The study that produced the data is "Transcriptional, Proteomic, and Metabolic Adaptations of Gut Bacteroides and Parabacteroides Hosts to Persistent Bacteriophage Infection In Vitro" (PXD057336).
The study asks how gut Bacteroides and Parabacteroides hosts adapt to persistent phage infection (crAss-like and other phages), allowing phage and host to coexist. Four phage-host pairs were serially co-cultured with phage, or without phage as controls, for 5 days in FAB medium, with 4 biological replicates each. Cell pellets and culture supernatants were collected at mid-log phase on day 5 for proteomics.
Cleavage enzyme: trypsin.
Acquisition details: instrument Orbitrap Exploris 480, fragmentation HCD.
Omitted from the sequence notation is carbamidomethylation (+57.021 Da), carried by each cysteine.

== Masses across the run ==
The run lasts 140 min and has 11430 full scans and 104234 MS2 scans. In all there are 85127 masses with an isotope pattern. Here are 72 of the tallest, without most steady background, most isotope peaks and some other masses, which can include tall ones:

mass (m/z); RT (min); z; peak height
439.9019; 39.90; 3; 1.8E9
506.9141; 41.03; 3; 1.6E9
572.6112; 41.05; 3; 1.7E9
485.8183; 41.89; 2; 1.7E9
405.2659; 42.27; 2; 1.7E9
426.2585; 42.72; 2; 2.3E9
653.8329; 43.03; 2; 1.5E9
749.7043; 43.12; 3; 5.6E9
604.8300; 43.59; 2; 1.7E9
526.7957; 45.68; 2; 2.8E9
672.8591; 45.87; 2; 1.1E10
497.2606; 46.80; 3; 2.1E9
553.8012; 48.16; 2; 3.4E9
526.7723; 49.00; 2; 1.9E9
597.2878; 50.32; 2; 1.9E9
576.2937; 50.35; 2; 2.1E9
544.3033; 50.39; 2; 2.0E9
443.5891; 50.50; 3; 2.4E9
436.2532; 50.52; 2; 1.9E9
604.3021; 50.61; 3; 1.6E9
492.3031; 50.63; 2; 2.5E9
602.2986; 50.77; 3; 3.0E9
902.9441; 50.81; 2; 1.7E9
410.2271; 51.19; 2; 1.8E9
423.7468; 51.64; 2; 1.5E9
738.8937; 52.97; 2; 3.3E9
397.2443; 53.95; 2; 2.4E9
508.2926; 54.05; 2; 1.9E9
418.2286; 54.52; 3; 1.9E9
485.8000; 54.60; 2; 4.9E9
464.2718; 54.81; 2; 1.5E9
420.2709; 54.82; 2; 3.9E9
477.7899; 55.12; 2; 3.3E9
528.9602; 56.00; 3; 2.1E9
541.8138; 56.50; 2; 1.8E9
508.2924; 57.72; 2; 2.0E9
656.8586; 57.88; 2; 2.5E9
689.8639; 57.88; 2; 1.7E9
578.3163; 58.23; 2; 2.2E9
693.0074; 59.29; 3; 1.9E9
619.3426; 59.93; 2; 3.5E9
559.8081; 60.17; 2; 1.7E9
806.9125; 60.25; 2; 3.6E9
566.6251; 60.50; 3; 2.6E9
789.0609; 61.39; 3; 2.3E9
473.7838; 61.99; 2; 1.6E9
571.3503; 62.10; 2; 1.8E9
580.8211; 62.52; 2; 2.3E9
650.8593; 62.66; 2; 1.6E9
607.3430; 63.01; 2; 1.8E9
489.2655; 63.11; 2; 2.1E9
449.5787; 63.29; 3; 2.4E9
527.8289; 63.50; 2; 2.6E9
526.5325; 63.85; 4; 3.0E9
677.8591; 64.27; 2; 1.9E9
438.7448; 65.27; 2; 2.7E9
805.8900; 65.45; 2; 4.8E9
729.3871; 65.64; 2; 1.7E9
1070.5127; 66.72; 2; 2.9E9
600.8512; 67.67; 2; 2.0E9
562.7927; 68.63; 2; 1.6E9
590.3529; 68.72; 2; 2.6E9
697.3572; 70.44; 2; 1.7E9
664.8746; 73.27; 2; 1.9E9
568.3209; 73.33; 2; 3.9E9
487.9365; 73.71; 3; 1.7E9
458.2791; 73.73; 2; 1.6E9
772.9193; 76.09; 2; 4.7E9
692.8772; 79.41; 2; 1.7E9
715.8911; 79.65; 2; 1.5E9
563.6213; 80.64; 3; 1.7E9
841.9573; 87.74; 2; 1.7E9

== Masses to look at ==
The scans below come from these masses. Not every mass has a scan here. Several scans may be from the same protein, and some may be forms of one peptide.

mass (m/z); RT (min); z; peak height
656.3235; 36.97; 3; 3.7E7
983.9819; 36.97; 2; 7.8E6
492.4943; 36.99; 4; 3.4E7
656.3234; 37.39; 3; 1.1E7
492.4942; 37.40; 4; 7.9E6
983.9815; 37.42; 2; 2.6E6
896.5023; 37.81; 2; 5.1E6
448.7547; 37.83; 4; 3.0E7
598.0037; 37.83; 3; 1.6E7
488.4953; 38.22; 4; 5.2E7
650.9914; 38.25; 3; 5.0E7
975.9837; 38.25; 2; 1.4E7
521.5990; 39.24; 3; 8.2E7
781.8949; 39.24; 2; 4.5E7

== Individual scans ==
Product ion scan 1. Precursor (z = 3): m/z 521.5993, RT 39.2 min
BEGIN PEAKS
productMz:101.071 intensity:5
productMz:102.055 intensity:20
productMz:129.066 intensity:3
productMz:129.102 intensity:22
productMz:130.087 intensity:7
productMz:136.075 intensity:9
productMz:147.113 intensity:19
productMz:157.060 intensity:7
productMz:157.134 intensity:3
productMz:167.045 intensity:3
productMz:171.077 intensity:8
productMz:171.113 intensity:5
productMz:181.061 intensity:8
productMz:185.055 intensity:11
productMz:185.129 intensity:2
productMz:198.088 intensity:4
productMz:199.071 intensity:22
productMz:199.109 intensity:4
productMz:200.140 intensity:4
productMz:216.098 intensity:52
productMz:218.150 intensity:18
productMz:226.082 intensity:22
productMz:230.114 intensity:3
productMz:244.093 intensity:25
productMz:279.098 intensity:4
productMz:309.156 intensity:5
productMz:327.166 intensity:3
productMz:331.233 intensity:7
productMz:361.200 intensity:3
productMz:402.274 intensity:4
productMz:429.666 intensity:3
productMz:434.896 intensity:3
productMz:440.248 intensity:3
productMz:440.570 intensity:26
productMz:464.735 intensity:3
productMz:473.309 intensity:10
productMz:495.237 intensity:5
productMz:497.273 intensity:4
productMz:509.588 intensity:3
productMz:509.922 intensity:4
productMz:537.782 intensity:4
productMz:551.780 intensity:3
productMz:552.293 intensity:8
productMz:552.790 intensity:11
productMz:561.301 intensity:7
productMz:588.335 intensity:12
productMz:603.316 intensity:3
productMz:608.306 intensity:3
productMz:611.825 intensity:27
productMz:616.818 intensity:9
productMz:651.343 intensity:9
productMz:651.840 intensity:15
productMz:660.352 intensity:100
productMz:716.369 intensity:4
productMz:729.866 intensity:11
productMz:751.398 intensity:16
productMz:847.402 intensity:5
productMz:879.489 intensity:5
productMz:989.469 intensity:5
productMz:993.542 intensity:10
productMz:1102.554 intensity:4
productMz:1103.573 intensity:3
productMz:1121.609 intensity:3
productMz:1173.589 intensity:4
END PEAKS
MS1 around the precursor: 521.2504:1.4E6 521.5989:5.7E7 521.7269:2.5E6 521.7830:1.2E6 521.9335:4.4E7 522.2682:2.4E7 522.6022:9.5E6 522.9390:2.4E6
Identified fragments: {"y1": 147.113, "y2": 218.150, "y3": 331.233, "y4": 402.274, "y5": 473.309, "y6": 588.335, "y7": 751.398, "y8": 879.489, "y8++": 440.248, "y9": 993.542, "y9++": 497.273, "y10++": 561.301, "y11++": 611.825, "y12++": 660.352, "y12+++": 440.570, "b2": 244.093, "y1-H2O": 129.102, "y1-NH3": 130.087, "y2-H2O": 200.140, "y10-H2O++": 552.293, "y10-NH3++": 552.790, "y11-NH3++": 603.316, "y12-H2O++": 651.343, "y12-NH3++": 651.840, "b2-H2O": 226.082, "a2": 216.098, "int. AL-CO": 157.134, "int. PT-CO": 171.113, "int. AL": 185.129, "int. PT": 199.109, "int. TQ": 230.114, "int. YD": 279.098, "int. PTQ-H2O": 309.156, "int. PTQ": 327.166, "imm. Q": 101.071, "imm. E": 102.055, "imm. Y": 136.075}
Plausible peptides:
1) NEPTQNKYDAALAK [confident, 99%]

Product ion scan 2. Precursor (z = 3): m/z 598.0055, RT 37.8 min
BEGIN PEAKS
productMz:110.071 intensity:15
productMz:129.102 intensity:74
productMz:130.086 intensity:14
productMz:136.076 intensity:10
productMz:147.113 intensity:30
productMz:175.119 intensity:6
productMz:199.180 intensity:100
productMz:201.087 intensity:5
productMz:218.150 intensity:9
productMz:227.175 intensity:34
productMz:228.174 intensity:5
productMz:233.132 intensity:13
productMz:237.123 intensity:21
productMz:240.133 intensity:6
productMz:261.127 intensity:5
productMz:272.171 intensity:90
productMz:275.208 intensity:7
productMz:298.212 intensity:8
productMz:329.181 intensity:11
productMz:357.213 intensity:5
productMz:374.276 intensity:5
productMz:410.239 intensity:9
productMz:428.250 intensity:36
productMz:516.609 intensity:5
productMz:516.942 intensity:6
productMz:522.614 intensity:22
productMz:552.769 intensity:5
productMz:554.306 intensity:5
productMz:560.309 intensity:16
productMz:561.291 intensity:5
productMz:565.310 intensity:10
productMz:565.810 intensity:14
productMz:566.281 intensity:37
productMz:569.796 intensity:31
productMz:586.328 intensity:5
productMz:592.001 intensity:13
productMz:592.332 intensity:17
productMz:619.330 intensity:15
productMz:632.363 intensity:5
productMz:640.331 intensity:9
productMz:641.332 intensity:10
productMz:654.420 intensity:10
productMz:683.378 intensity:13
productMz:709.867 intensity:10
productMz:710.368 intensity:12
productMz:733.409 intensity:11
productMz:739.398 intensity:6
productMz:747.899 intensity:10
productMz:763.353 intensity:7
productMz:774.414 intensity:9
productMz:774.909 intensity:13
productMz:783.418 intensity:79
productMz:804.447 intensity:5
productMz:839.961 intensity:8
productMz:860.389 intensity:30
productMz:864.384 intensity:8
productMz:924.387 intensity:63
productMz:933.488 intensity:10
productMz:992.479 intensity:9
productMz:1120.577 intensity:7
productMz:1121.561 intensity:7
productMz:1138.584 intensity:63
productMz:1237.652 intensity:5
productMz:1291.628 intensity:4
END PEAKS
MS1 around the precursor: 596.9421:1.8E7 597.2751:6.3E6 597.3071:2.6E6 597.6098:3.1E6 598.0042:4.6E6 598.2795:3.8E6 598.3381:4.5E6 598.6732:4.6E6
Identified fragments: {"y1": 147.113, "y2": 275.208, "y3": 374.276, "y5": 632.363, "y6": 733.409, "y10": 1138.584, "y10++": 569.796, "y11": 1237.652, "y11++": 619.330, "y12++": 683.378, "y13++": 747.899, "y14++": 783.418, "y14+++": 522.614, "y15++": 839.961, "y15+++": 560.309, "b2": 227.175, "b3": 298.212, "b6": 654.420, "b13++": 709.867, "y1-H2O": 129.102, "y1-NH3": 130.086, "y10-H2O": 1120.577, "y10-NH3": 1121.561, "y14-H2O++": 774.414, "y14-NH3++": 774.909, "a2": 199.180, "parent-H2O+++": 592.001, "parent-NH3+++": 592.332, "int. AE": 201.087, "int. AEK": 329.181, "int. EKV": 357.213, "int. AEKV": 428.250, "imm. H": 110.071, "b13++ isotope": 710.368}
Plausible peptides:
1) LIAEKVPGNHTEEVKK [fairly confident, 90%]
2) IIAEKVPGNHTEEVKK [doubtful, 10%]
Leucine and isoleucine cannot be told apart here.

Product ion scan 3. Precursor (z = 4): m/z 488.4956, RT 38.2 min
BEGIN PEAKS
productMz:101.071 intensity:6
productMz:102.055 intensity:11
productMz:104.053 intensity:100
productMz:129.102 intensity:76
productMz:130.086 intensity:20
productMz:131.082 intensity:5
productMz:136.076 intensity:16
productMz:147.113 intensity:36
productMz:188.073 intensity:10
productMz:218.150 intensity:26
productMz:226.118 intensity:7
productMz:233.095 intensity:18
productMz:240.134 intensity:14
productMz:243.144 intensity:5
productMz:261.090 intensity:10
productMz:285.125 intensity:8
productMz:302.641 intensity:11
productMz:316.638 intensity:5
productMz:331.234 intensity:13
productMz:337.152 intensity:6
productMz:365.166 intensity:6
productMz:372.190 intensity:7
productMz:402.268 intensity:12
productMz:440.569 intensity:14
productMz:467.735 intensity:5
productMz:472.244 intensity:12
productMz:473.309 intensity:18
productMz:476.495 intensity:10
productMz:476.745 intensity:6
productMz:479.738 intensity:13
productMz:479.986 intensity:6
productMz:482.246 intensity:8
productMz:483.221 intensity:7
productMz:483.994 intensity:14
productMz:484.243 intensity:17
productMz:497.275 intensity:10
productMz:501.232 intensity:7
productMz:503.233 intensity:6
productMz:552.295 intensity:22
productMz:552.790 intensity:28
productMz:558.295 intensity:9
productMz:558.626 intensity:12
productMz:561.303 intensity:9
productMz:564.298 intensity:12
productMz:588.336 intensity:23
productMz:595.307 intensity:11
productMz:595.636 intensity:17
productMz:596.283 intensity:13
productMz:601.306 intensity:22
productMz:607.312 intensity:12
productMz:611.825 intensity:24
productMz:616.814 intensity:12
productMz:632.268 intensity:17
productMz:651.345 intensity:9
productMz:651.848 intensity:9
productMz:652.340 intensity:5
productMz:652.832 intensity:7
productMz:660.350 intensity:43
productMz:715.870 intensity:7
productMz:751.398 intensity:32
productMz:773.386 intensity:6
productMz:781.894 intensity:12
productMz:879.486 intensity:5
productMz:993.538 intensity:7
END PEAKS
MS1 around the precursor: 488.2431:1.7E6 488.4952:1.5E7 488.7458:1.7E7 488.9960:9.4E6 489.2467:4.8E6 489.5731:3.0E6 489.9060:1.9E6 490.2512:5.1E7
Against scan 1, the neutral mass is about 388.18 Da heavier. The peaks in common include scan 1's y7, y8, y9, y9++, y10++, y11++, y12++ and y12+++. Moved by the same mass: scan 1's b2 to 632.268 (b5 here).
Identified fragments: {"y1": 147.113, "y2": 218.150, "y3": 331.234, "y4": 402.268, "y5": 473.309, "y6": 588.336, "y7": 751.398, "y8": 879.486, "y9": 993.538, "y9++": 497.275, "y10++": 561.303, "y11++": 611.825, "y12++": 660.350, "y12+++": 440.569, "y14++": 781.894, "y15+++": 564.298, "y16+++": 607.312, "b2": 261.090, "b4": 503.233, "b5": 632.268, "b5++": 316.638, "b6++": 365.166, "y1-H2O": 129.102, "y1-NH3": 130.086, "y10-H2O++": 552.295, "y10-NH3++": 552.790, "y12-H2O++": 651.345, "y13-H2O++": 715.870, "y14-NH3++": 773.386, "a2": 233.095, "parent-H2O++++": 483.994, "parent-NH3++++": 484.243, "int. KN": 243.144, "int. EKN": 372.190, "int. EKNE": 501.232, "imm. Q": 101.071, "imm. E": 102.055, "imm. M": 104.053, "imm. Y": 136.076, "y12-H2O++ isotope": 651.848}
Plausible peptides:
1) MEKNEPTQNKYDAALAK [confident, 99%]

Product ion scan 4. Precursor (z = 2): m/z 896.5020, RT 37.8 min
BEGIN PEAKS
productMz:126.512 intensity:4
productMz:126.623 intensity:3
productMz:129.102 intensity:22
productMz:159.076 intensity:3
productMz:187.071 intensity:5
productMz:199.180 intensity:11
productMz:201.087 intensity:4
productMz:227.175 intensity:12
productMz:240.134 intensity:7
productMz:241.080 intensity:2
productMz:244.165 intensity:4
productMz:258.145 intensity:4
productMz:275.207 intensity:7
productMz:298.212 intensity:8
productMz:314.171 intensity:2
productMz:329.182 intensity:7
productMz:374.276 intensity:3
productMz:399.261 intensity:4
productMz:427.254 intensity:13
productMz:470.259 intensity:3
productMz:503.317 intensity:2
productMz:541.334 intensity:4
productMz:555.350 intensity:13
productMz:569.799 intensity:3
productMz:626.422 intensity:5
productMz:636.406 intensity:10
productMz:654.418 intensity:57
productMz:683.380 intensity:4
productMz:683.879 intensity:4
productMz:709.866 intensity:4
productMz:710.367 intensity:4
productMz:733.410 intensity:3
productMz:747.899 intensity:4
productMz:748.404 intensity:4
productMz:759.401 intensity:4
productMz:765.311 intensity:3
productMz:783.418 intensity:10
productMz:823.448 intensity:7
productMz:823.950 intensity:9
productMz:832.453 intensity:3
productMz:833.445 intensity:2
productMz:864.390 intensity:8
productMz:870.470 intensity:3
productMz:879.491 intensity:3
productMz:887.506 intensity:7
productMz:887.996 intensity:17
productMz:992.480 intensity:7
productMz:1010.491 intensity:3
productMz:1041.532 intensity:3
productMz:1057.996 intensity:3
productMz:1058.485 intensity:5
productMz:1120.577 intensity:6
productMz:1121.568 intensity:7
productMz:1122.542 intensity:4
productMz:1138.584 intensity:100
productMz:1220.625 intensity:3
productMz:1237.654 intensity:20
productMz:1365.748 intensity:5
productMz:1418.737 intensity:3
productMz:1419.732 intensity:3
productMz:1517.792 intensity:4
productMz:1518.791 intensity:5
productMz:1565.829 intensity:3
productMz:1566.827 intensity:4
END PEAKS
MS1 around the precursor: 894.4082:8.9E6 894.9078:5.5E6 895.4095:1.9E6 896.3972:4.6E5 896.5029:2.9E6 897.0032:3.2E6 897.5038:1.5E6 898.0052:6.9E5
Same neutral mass as scan 2, in a different charge state and at about the same time. Shared peaks include scan 2's y3, y6, y10, y10++, y11, y12++, y13++ and y14++.
Identified fragments: {"y2": 275.207, "y3": 374.276, "y4": 503.317, "y6": 733.410, "y7": 870.470, "y9": 1041.532, "y10": 1138.584, "y10++": 569.799, "y11": 1237.654, "y12": 1365.748, "y12++": 683.380, "y13++": 747.899, "y14": 1565.829, "y14++": 783.418, "b2": 227.175, "b3": 298.212, "b4": 427.254, "b5": 555.350, "b6": 654.418, "b13": 1418.737, "b13++": 709.866, "b14": 1517.792, "b14++": 759.401, "b15++": 823.448, "y1-H2O": 129.102, "y10-H2O": 1120.577, "y10-NH3": 1121.568, "y11-NH3": 1220.625, "b6-H2O": 636.406, "a2": 199.180, "a4": 399.261, "a6": 626.422, "parent-NH3++": 887.996, "int. AE": 201.087, "int. EK-H2O": 240.134, "int. EK": 258.145, "int. IAE": 314.171, "int. AEK": 329.182, "y12++ isotope": 683.879, "b13++ isotope": 710.367, "y13++ isotope": 748.404, "b15++ isotope": 823.950, "b13 isotope": 1419.732, "b14 isotope": 1518.791, "y14 isotope": 1566.827}
Plausible peptides:
1) LIAEKVPGNHTEEVKK [fairly confident, 90%]
2) IIAEKVPGNHTEEVKK [doubtful, 10%]
Leucine and isoleucine cannot be told apart here.

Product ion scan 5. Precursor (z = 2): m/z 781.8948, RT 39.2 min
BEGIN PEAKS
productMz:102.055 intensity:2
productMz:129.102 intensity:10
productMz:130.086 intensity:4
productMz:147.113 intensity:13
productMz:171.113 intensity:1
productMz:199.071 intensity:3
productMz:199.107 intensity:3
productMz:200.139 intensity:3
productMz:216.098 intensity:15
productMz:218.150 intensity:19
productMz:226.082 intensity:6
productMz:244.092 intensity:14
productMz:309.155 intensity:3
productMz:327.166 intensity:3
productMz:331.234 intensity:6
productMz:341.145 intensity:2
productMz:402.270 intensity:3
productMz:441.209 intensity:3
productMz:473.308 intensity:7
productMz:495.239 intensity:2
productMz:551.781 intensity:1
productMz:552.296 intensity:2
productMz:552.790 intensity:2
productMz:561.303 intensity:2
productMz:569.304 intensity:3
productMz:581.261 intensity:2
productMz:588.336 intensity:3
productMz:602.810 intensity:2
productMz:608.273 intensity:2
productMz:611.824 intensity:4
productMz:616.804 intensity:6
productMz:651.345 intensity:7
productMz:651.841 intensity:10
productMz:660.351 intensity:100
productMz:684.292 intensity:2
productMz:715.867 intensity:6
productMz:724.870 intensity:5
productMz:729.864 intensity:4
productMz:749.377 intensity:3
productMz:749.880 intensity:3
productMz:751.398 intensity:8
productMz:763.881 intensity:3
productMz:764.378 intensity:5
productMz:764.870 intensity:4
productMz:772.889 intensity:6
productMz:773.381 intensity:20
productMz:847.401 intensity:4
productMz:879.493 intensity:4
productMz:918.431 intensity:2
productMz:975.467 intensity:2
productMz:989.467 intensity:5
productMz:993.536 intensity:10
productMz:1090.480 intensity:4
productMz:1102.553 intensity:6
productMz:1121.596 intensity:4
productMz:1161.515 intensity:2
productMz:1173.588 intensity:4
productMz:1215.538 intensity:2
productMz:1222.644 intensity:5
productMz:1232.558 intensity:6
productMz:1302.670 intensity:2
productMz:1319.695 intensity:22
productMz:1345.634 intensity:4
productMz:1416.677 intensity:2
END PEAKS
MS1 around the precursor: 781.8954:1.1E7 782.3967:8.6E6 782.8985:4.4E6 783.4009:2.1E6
Same neutral mass as scan 1, at another charge and at about the same time. Shared peaks include scan 1's y5, y6, y7, y8, y9, y10++, y11++ and y12++.
Identified fragments: {"y1": 147.113, "y2": 218.150, "y3": 331.234, "y4": 402.270, "y5": 473.308, "y6": 588.336, "y7": 751.398, "y8": 879.493, "y9": 993.536, "y10": 1121.596, "y10++": 561.303, "y11": 1222.644, "y11++": 611.824, "y12": 1319.695, "y12++": 660.351, "y13++": 724.870, "b2": 244.092, "b3": 341.145, "b6": 684.292, "b9": 1090.480, "b10": 1161.515, "b10++": 581.261, "b11": 1232.558, "b12": 1345.634, "b13": 1416.677, "y1-H2O": 129.102, "y1-NH3": 130.086, "y2-H2O": 200.139, "y10-H2O++": 552.296, "y10-NH3++": 552.790, "y12-NH3": 1302.670, "y12-H2O++": 651.345, "y12-NH3++": 651.841, "y13-H2O++": 715.867, "b2-H2O": 226.082, "b11-NH3": 1215.538, "a2": 216.098, "parent-H2O++": 772.889, "parent-NH3++": 773.381, "int. PT-CO": 171.113, "int. PT": 199.107, "int. PTQ-H2O": 309.155, "int. PTQ": 327.166, "int. PTQN": 441.209, "int. PTQNK": 569.304, "imm. E": 102.055}
Plausible peptides:
1) NEPTQNKYDAALAK [confident, 99%]

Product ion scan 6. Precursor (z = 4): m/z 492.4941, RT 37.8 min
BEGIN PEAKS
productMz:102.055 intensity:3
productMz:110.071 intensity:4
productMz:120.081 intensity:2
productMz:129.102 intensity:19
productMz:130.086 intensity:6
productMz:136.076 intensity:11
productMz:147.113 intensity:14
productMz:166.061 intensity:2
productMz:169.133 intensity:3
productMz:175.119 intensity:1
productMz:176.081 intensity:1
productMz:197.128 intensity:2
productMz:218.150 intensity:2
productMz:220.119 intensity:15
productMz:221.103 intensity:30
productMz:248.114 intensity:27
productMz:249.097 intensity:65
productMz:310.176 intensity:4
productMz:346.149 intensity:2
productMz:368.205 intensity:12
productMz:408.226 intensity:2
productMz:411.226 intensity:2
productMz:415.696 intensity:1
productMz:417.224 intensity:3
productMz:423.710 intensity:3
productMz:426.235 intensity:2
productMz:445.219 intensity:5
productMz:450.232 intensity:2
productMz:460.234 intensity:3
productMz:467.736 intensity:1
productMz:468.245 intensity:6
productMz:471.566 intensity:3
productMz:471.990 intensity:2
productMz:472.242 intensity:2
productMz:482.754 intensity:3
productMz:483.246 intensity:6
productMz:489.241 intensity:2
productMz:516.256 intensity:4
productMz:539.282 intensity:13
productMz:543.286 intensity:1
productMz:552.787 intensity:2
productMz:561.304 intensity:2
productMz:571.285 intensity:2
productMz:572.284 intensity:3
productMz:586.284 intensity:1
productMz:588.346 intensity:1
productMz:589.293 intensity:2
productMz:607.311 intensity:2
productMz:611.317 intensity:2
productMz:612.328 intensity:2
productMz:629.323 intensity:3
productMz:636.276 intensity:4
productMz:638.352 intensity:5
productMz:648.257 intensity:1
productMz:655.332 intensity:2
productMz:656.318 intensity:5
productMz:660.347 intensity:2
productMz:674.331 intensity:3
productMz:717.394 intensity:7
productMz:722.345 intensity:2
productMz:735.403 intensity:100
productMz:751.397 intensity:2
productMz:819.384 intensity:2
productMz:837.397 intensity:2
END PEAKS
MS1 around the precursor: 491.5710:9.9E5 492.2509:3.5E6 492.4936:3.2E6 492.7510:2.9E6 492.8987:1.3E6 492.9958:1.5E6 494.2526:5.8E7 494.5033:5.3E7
Against scan 3, the neutral mass is about 15.99 Da heavier. Recurring here: that scan's y1, y2, y6, y7, y10++, y12++ and y16+++. Shifted by that mass: scan 3's b5 to 648.257.
Identified fragments: {"y1": 147.113, "y2": 218.150, "y6": 588.346, "y7": 751.397, "y10++": 561.304, "y11+++": 408.226, "y12++": 660.347, "y16+++": 607.311, "b5": 648.257, "y1-H2O": 129.102, "y1-NH3": 130.086, "y10-NH3++": 552.787, "parent+++": 656.318, "imm. E": 102.055, "imm. Y": 136.076}
Plausible peptides:
1) M(ox)EKNEPTQNKYDAALAK [fairly confident, 90%]

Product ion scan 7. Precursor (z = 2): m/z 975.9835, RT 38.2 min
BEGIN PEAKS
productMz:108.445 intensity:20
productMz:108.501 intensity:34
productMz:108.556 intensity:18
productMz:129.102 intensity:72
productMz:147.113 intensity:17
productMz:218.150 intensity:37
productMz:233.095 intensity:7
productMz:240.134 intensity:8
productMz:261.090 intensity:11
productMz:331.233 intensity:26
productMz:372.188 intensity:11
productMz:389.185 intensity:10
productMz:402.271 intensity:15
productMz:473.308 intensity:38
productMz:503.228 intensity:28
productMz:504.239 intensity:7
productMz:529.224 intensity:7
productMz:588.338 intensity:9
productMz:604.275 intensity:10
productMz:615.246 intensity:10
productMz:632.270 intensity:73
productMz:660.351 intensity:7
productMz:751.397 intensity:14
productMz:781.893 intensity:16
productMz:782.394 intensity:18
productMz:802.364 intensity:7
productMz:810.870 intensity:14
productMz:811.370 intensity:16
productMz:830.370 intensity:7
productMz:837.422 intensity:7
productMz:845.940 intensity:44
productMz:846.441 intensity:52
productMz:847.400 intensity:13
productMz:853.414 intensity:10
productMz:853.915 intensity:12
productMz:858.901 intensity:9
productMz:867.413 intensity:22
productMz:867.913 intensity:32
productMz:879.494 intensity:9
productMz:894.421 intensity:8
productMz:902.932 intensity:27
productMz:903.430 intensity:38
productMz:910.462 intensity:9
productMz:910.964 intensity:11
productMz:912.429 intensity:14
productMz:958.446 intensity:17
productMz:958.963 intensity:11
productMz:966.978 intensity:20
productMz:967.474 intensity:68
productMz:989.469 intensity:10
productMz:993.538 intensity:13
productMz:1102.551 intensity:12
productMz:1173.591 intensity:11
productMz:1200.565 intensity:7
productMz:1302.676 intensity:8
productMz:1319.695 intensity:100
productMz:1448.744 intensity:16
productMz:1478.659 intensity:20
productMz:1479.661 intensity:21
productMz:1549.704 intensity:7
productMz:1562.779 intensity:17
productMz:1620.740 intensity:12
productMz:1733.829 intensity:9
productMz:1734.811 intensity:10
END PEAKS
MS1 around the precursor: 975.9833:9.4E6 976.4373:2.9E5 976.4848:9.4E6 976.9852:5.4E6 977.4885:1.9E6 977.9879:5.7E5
Same neutral mass as scan 3, in a different charge state and at about the same time. The peaks in common include scan 3's y4, y5, y6, y7, y8, y9, y12++ and y14++.
Identified fragments: {"y1": 147.113, "y2": 218.150, "y3": 331.233, "y4": 402.271, "y5": 473.308, "y6": 588.338, "y7": 751.397, "y8": 879.494, "y9": 993.538, "y12": 1319.695, "y12++": 660.351, "y13": 1448.744, "y14": 1562.779, "y14++": 781.893, "y15++": 845.940, "y16++": 910.462, "b2": 261.090, "b3": 389.185, "b4": 503.228, "b5": 632.270, "b7": 830.370, "b10": 1200.565, "b12": 1478.659, "b13": 1549.704, "b14": 1620.740, "b14++": 810.870, "b15": 1733.829, "b15++": 867.413, "b16++": 902.932, "y1-H2O": 129.102, "y12-NH3": 1302.676, "y15-NH3++": 837.422, "b5-NH3": 615.246, "b14-NH3++": 802.364, "b15-NH3++": 858.901, "b16-NH3++": 894.421, "a2": 233.095, "a5": 604.275, "parent-H2O++": 966.978, "parent-NH3++": 967.474, "int. EKN": 372.188, "y14++ isotope": 782.394, "b14++ isotope": 811.370, "y15++ isotope": 846.441, "b15++ isotope": 867.913, "b16++ isotope": 903.430, "y16++ isotope": 910.964, "b12 isotope": 1479.661}
Plausible peptides:
1) MEKNEPTQNKYDAALAK [confident, 99%]

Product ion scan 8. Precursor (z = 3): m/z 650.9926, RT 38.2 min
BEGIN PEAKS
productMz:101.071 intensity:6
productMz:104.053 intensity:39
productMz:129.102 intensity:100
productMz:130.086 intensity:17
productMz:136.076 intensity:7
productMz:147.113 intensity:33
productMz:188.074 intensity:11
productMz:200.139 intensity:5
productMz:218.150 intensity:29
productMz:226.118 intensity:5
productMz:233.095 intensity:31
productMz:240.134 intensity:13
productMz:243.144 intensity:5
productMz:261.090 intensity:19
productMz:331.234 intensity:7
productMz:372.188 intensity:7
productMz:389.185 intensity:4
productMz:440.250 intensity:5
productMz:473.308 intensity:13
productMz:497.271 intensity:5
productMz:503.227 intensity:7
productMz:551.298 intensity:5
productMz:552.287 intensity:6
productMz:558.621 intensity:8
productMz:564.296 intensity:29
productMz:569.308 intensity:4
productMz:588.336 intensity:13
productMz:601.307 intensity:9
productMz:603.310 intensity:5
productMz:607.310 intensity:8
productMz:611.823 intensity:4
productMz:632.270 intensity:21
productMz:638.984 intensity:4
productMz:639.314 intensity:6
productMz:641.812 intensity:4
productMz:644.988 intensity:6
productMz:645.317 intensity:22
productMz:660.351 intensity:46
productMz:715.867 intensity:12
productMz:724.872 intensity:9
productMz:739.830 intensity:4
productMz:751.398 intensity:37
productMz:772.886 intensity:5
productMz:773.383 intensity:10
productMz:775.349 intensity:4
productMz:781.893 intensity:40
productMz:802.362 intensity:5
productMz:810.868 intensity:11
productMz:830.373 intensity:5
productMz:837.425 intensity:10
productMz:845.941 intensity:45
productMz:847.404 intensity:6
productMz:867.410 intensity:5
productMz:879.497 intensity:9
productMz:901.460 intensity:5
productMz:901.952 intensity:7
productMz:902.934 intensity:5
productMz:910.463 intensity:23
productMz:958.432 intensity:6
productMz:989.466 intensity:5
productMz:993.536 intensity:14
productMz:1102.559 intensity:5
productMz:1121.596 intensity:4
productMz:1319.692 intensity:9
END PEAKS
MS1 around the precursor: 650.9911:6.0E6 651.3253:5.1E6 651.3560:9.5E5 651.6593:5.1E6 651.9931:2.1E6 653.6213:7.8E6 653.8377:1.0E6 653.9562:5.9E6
Same neutral mass as scan 3, at another charge and at about the same time. Shared peaks include that scan's y8, y9, y9++, y11++, y12++, y14++, y15+++ and y16+++.
Identified fragments: {"y1": 147.113, "y2": 218.150, "y3": 331.234, "y5": 473.308, "y6": 588.336, "y7": 751.398, "y8": 879.497, "y8++": 440.250, "y9": 993.536, "y9++": 497.271, "y10": 1121.596, "y11++": 611.823, "y12": 1319.692, "y12++": 660.351, "y13++": 724.872, "y14++": 781.893, "y15++": 845.941, "y15+++": 564.296, "y16++": 910.463, "y16+++": 607.310, "b2": 261.090, "b3": 389.185, "b4": 503.227, "b5": 632.270, "b7": 830.373, "b8": 958.432, "b12++": 739.830, "b13++": 775.349, "b14++": 810.868, "b15++": 867.410, "b16++": 902.934, "y1-H2O": 129.102, "y1-NH3": 130.086, "y2-H2O": 200.139, "y11-NH3++": 603.310, "y13-H2O++": 715.867, "y14-H2O++": 772.886, "y14-NH3++": 773.383, "y15-NH3++": 837.425, "y16-H2O++": 901.460, "y16-NH3++": 901.952, "b14-NH3++": 802.362, "a2": 233.095, "parent-H2O+++": 644.988, "parent-NH3+++": 645.317, "int. KN": 243.144, "int. EKN": 372.188, "int. PTQNK": 569.308, "imm. Q": 101.071, "imm. M": 104.053, "imm. Y": 136.076}
Plausible peptides:
1) MEKNEPTQNKYDAALAK [confident, 99%]

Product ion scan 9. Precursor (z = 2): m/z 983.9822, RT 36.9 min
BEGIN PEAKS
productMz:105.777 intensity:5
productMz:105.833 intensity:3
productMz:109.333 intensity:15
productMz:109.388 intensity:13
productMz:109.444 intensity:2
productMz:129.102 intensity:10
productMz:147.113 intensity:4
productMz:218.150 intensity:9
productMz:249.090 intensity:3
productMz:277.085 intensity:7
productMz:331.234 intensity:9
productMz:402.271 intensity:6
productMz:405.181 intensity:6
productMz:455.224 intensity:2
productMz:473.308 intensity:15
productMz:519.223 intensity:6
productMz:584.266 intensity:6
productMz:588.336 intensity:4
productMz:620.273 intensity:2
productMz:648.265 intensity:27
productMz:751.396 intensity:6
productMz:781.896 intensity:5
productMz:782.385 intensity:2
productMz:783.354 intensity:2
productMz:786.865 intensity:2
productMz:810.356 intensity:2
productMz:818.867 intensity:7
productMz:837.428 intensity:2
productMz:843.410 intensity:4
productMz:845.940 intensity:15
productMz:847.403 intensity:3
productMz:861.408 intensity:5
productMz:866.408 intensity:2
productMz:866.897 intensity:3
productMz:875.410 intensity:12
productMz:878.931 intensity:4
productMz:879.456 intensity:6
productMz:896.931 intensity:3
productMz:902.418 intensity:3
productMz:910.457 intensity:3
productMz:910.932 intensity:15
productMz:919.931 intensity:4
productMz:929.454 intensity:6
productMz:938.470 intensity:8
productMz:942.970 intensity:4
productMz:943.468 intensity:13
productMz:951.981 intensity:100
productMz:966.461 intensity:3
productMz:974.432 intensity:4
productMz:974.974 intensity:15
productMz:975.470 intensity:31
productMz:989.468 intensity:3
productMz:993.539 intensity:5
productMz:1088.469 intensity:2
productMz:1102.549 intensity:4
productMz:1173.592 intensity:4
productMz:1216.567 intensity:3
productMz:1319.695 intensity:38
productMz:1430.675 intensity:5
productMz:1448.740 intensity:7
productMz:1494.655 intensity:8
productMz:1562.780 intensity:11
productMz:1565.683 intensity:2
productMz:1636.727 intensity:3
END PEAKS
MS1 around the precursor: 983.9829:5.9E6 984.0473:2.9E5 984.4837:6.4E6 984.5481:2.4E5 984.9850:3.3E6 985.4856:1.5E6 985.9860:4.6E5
Same neutral mass as scan 6, in a different charge state. The peaks in common include scan 6's b5, y1, y2, y6 and y7.
Identified fragments: {"y1": 147.113, "y2": 218.150, "y3": 331.234, "y4": 402.271, "y5": 473.308, "y6": 588.336, "y7": 751.396, "y9": 993.539, "y12": 1319.695, "y13": 1448.740, "y14": 1562.780, "y14++": 781.896, "y15++": 845.940, "y16++": 910.457, "b2": 277.085, "b3": 405.181, "b4": 519.223, "b5": 648.265, "b8": 974.432, "b9": 1088.469, "b10": 1216.567, "b12": 1494.655, "b13": 1565.683, "b13++": 783.354, "b14": 1636.727, "b14++": 818.867, "b15++": 875.410, "b16++": 910.932, "y1-H2O": 129.102, "y15-NH3++": 837.428, "b4-CH4SO": 455.224, "b5-CH4SO": 584.266, "b14-NH3++": 810.356, "b15-H2O++": 866.408, "b15-NH3++": 866.897, "b16-NH3++": 902.418, "a2": 249.090, "a5": 620.273, "parent-CH4SO++": 951.981, "parent-H2O++": 974.974, "parent-NH3++": 975.470}
Plausible peptides:
1) M(ox)EKNEPTQNKYDAALAK [confident, 99%]

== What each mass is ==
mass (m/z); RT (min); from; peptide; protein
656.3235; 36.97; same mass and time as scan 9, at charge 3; M(ox)EKNEPTQNKYDAALAK; deoC
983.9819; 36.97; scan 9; M(ox)EKNEPTQNKYDAALAK; deoC
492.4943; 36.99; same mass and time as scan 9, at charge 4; M(ox)EKNEPTQNKYDAALAK; deoC
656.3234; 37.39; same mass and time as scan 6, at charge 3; M(ox)EKNEPTQNKYDAALAK; deoC
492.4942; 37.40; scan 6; M(ox)EKNEPTQNKYDAALAK; deoC
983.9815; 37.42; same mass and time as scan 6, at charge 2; M(ox)EKNEPTQNKYDAALAK; deoC
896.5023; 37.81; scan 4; LIAEKVPGNHTEEVKK; deoC
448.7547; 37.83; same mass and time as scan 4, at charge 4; LIAEKVPGNHTEEVKK; deoC
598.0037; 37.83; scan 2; LIAEKVPGNHTEEVKK; deoC
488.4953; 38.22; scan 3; MEKNEPTQNKYDAALAK; deoC
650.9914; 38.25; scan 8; MEKNEPTQNKYDAALAK; deoC
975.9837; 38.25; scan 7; MEKNEPTQNKYDAALAK; deoC
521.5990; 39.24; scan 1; NEPTQNKYDAALAK; deoC
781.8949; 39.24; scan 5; NEPTQNKYDAALAK; deoC

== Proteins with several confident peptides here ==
- Scans 1, 2, 3, 4, 5, 6, 7, 8 and 9: 3 peptides of Deoxyribose-phosphate aldolase (deoC, A0A6N2WX37, Bacteroides intestinalis). These scans cover residues 1-17 and 34-49 of its 300 residues.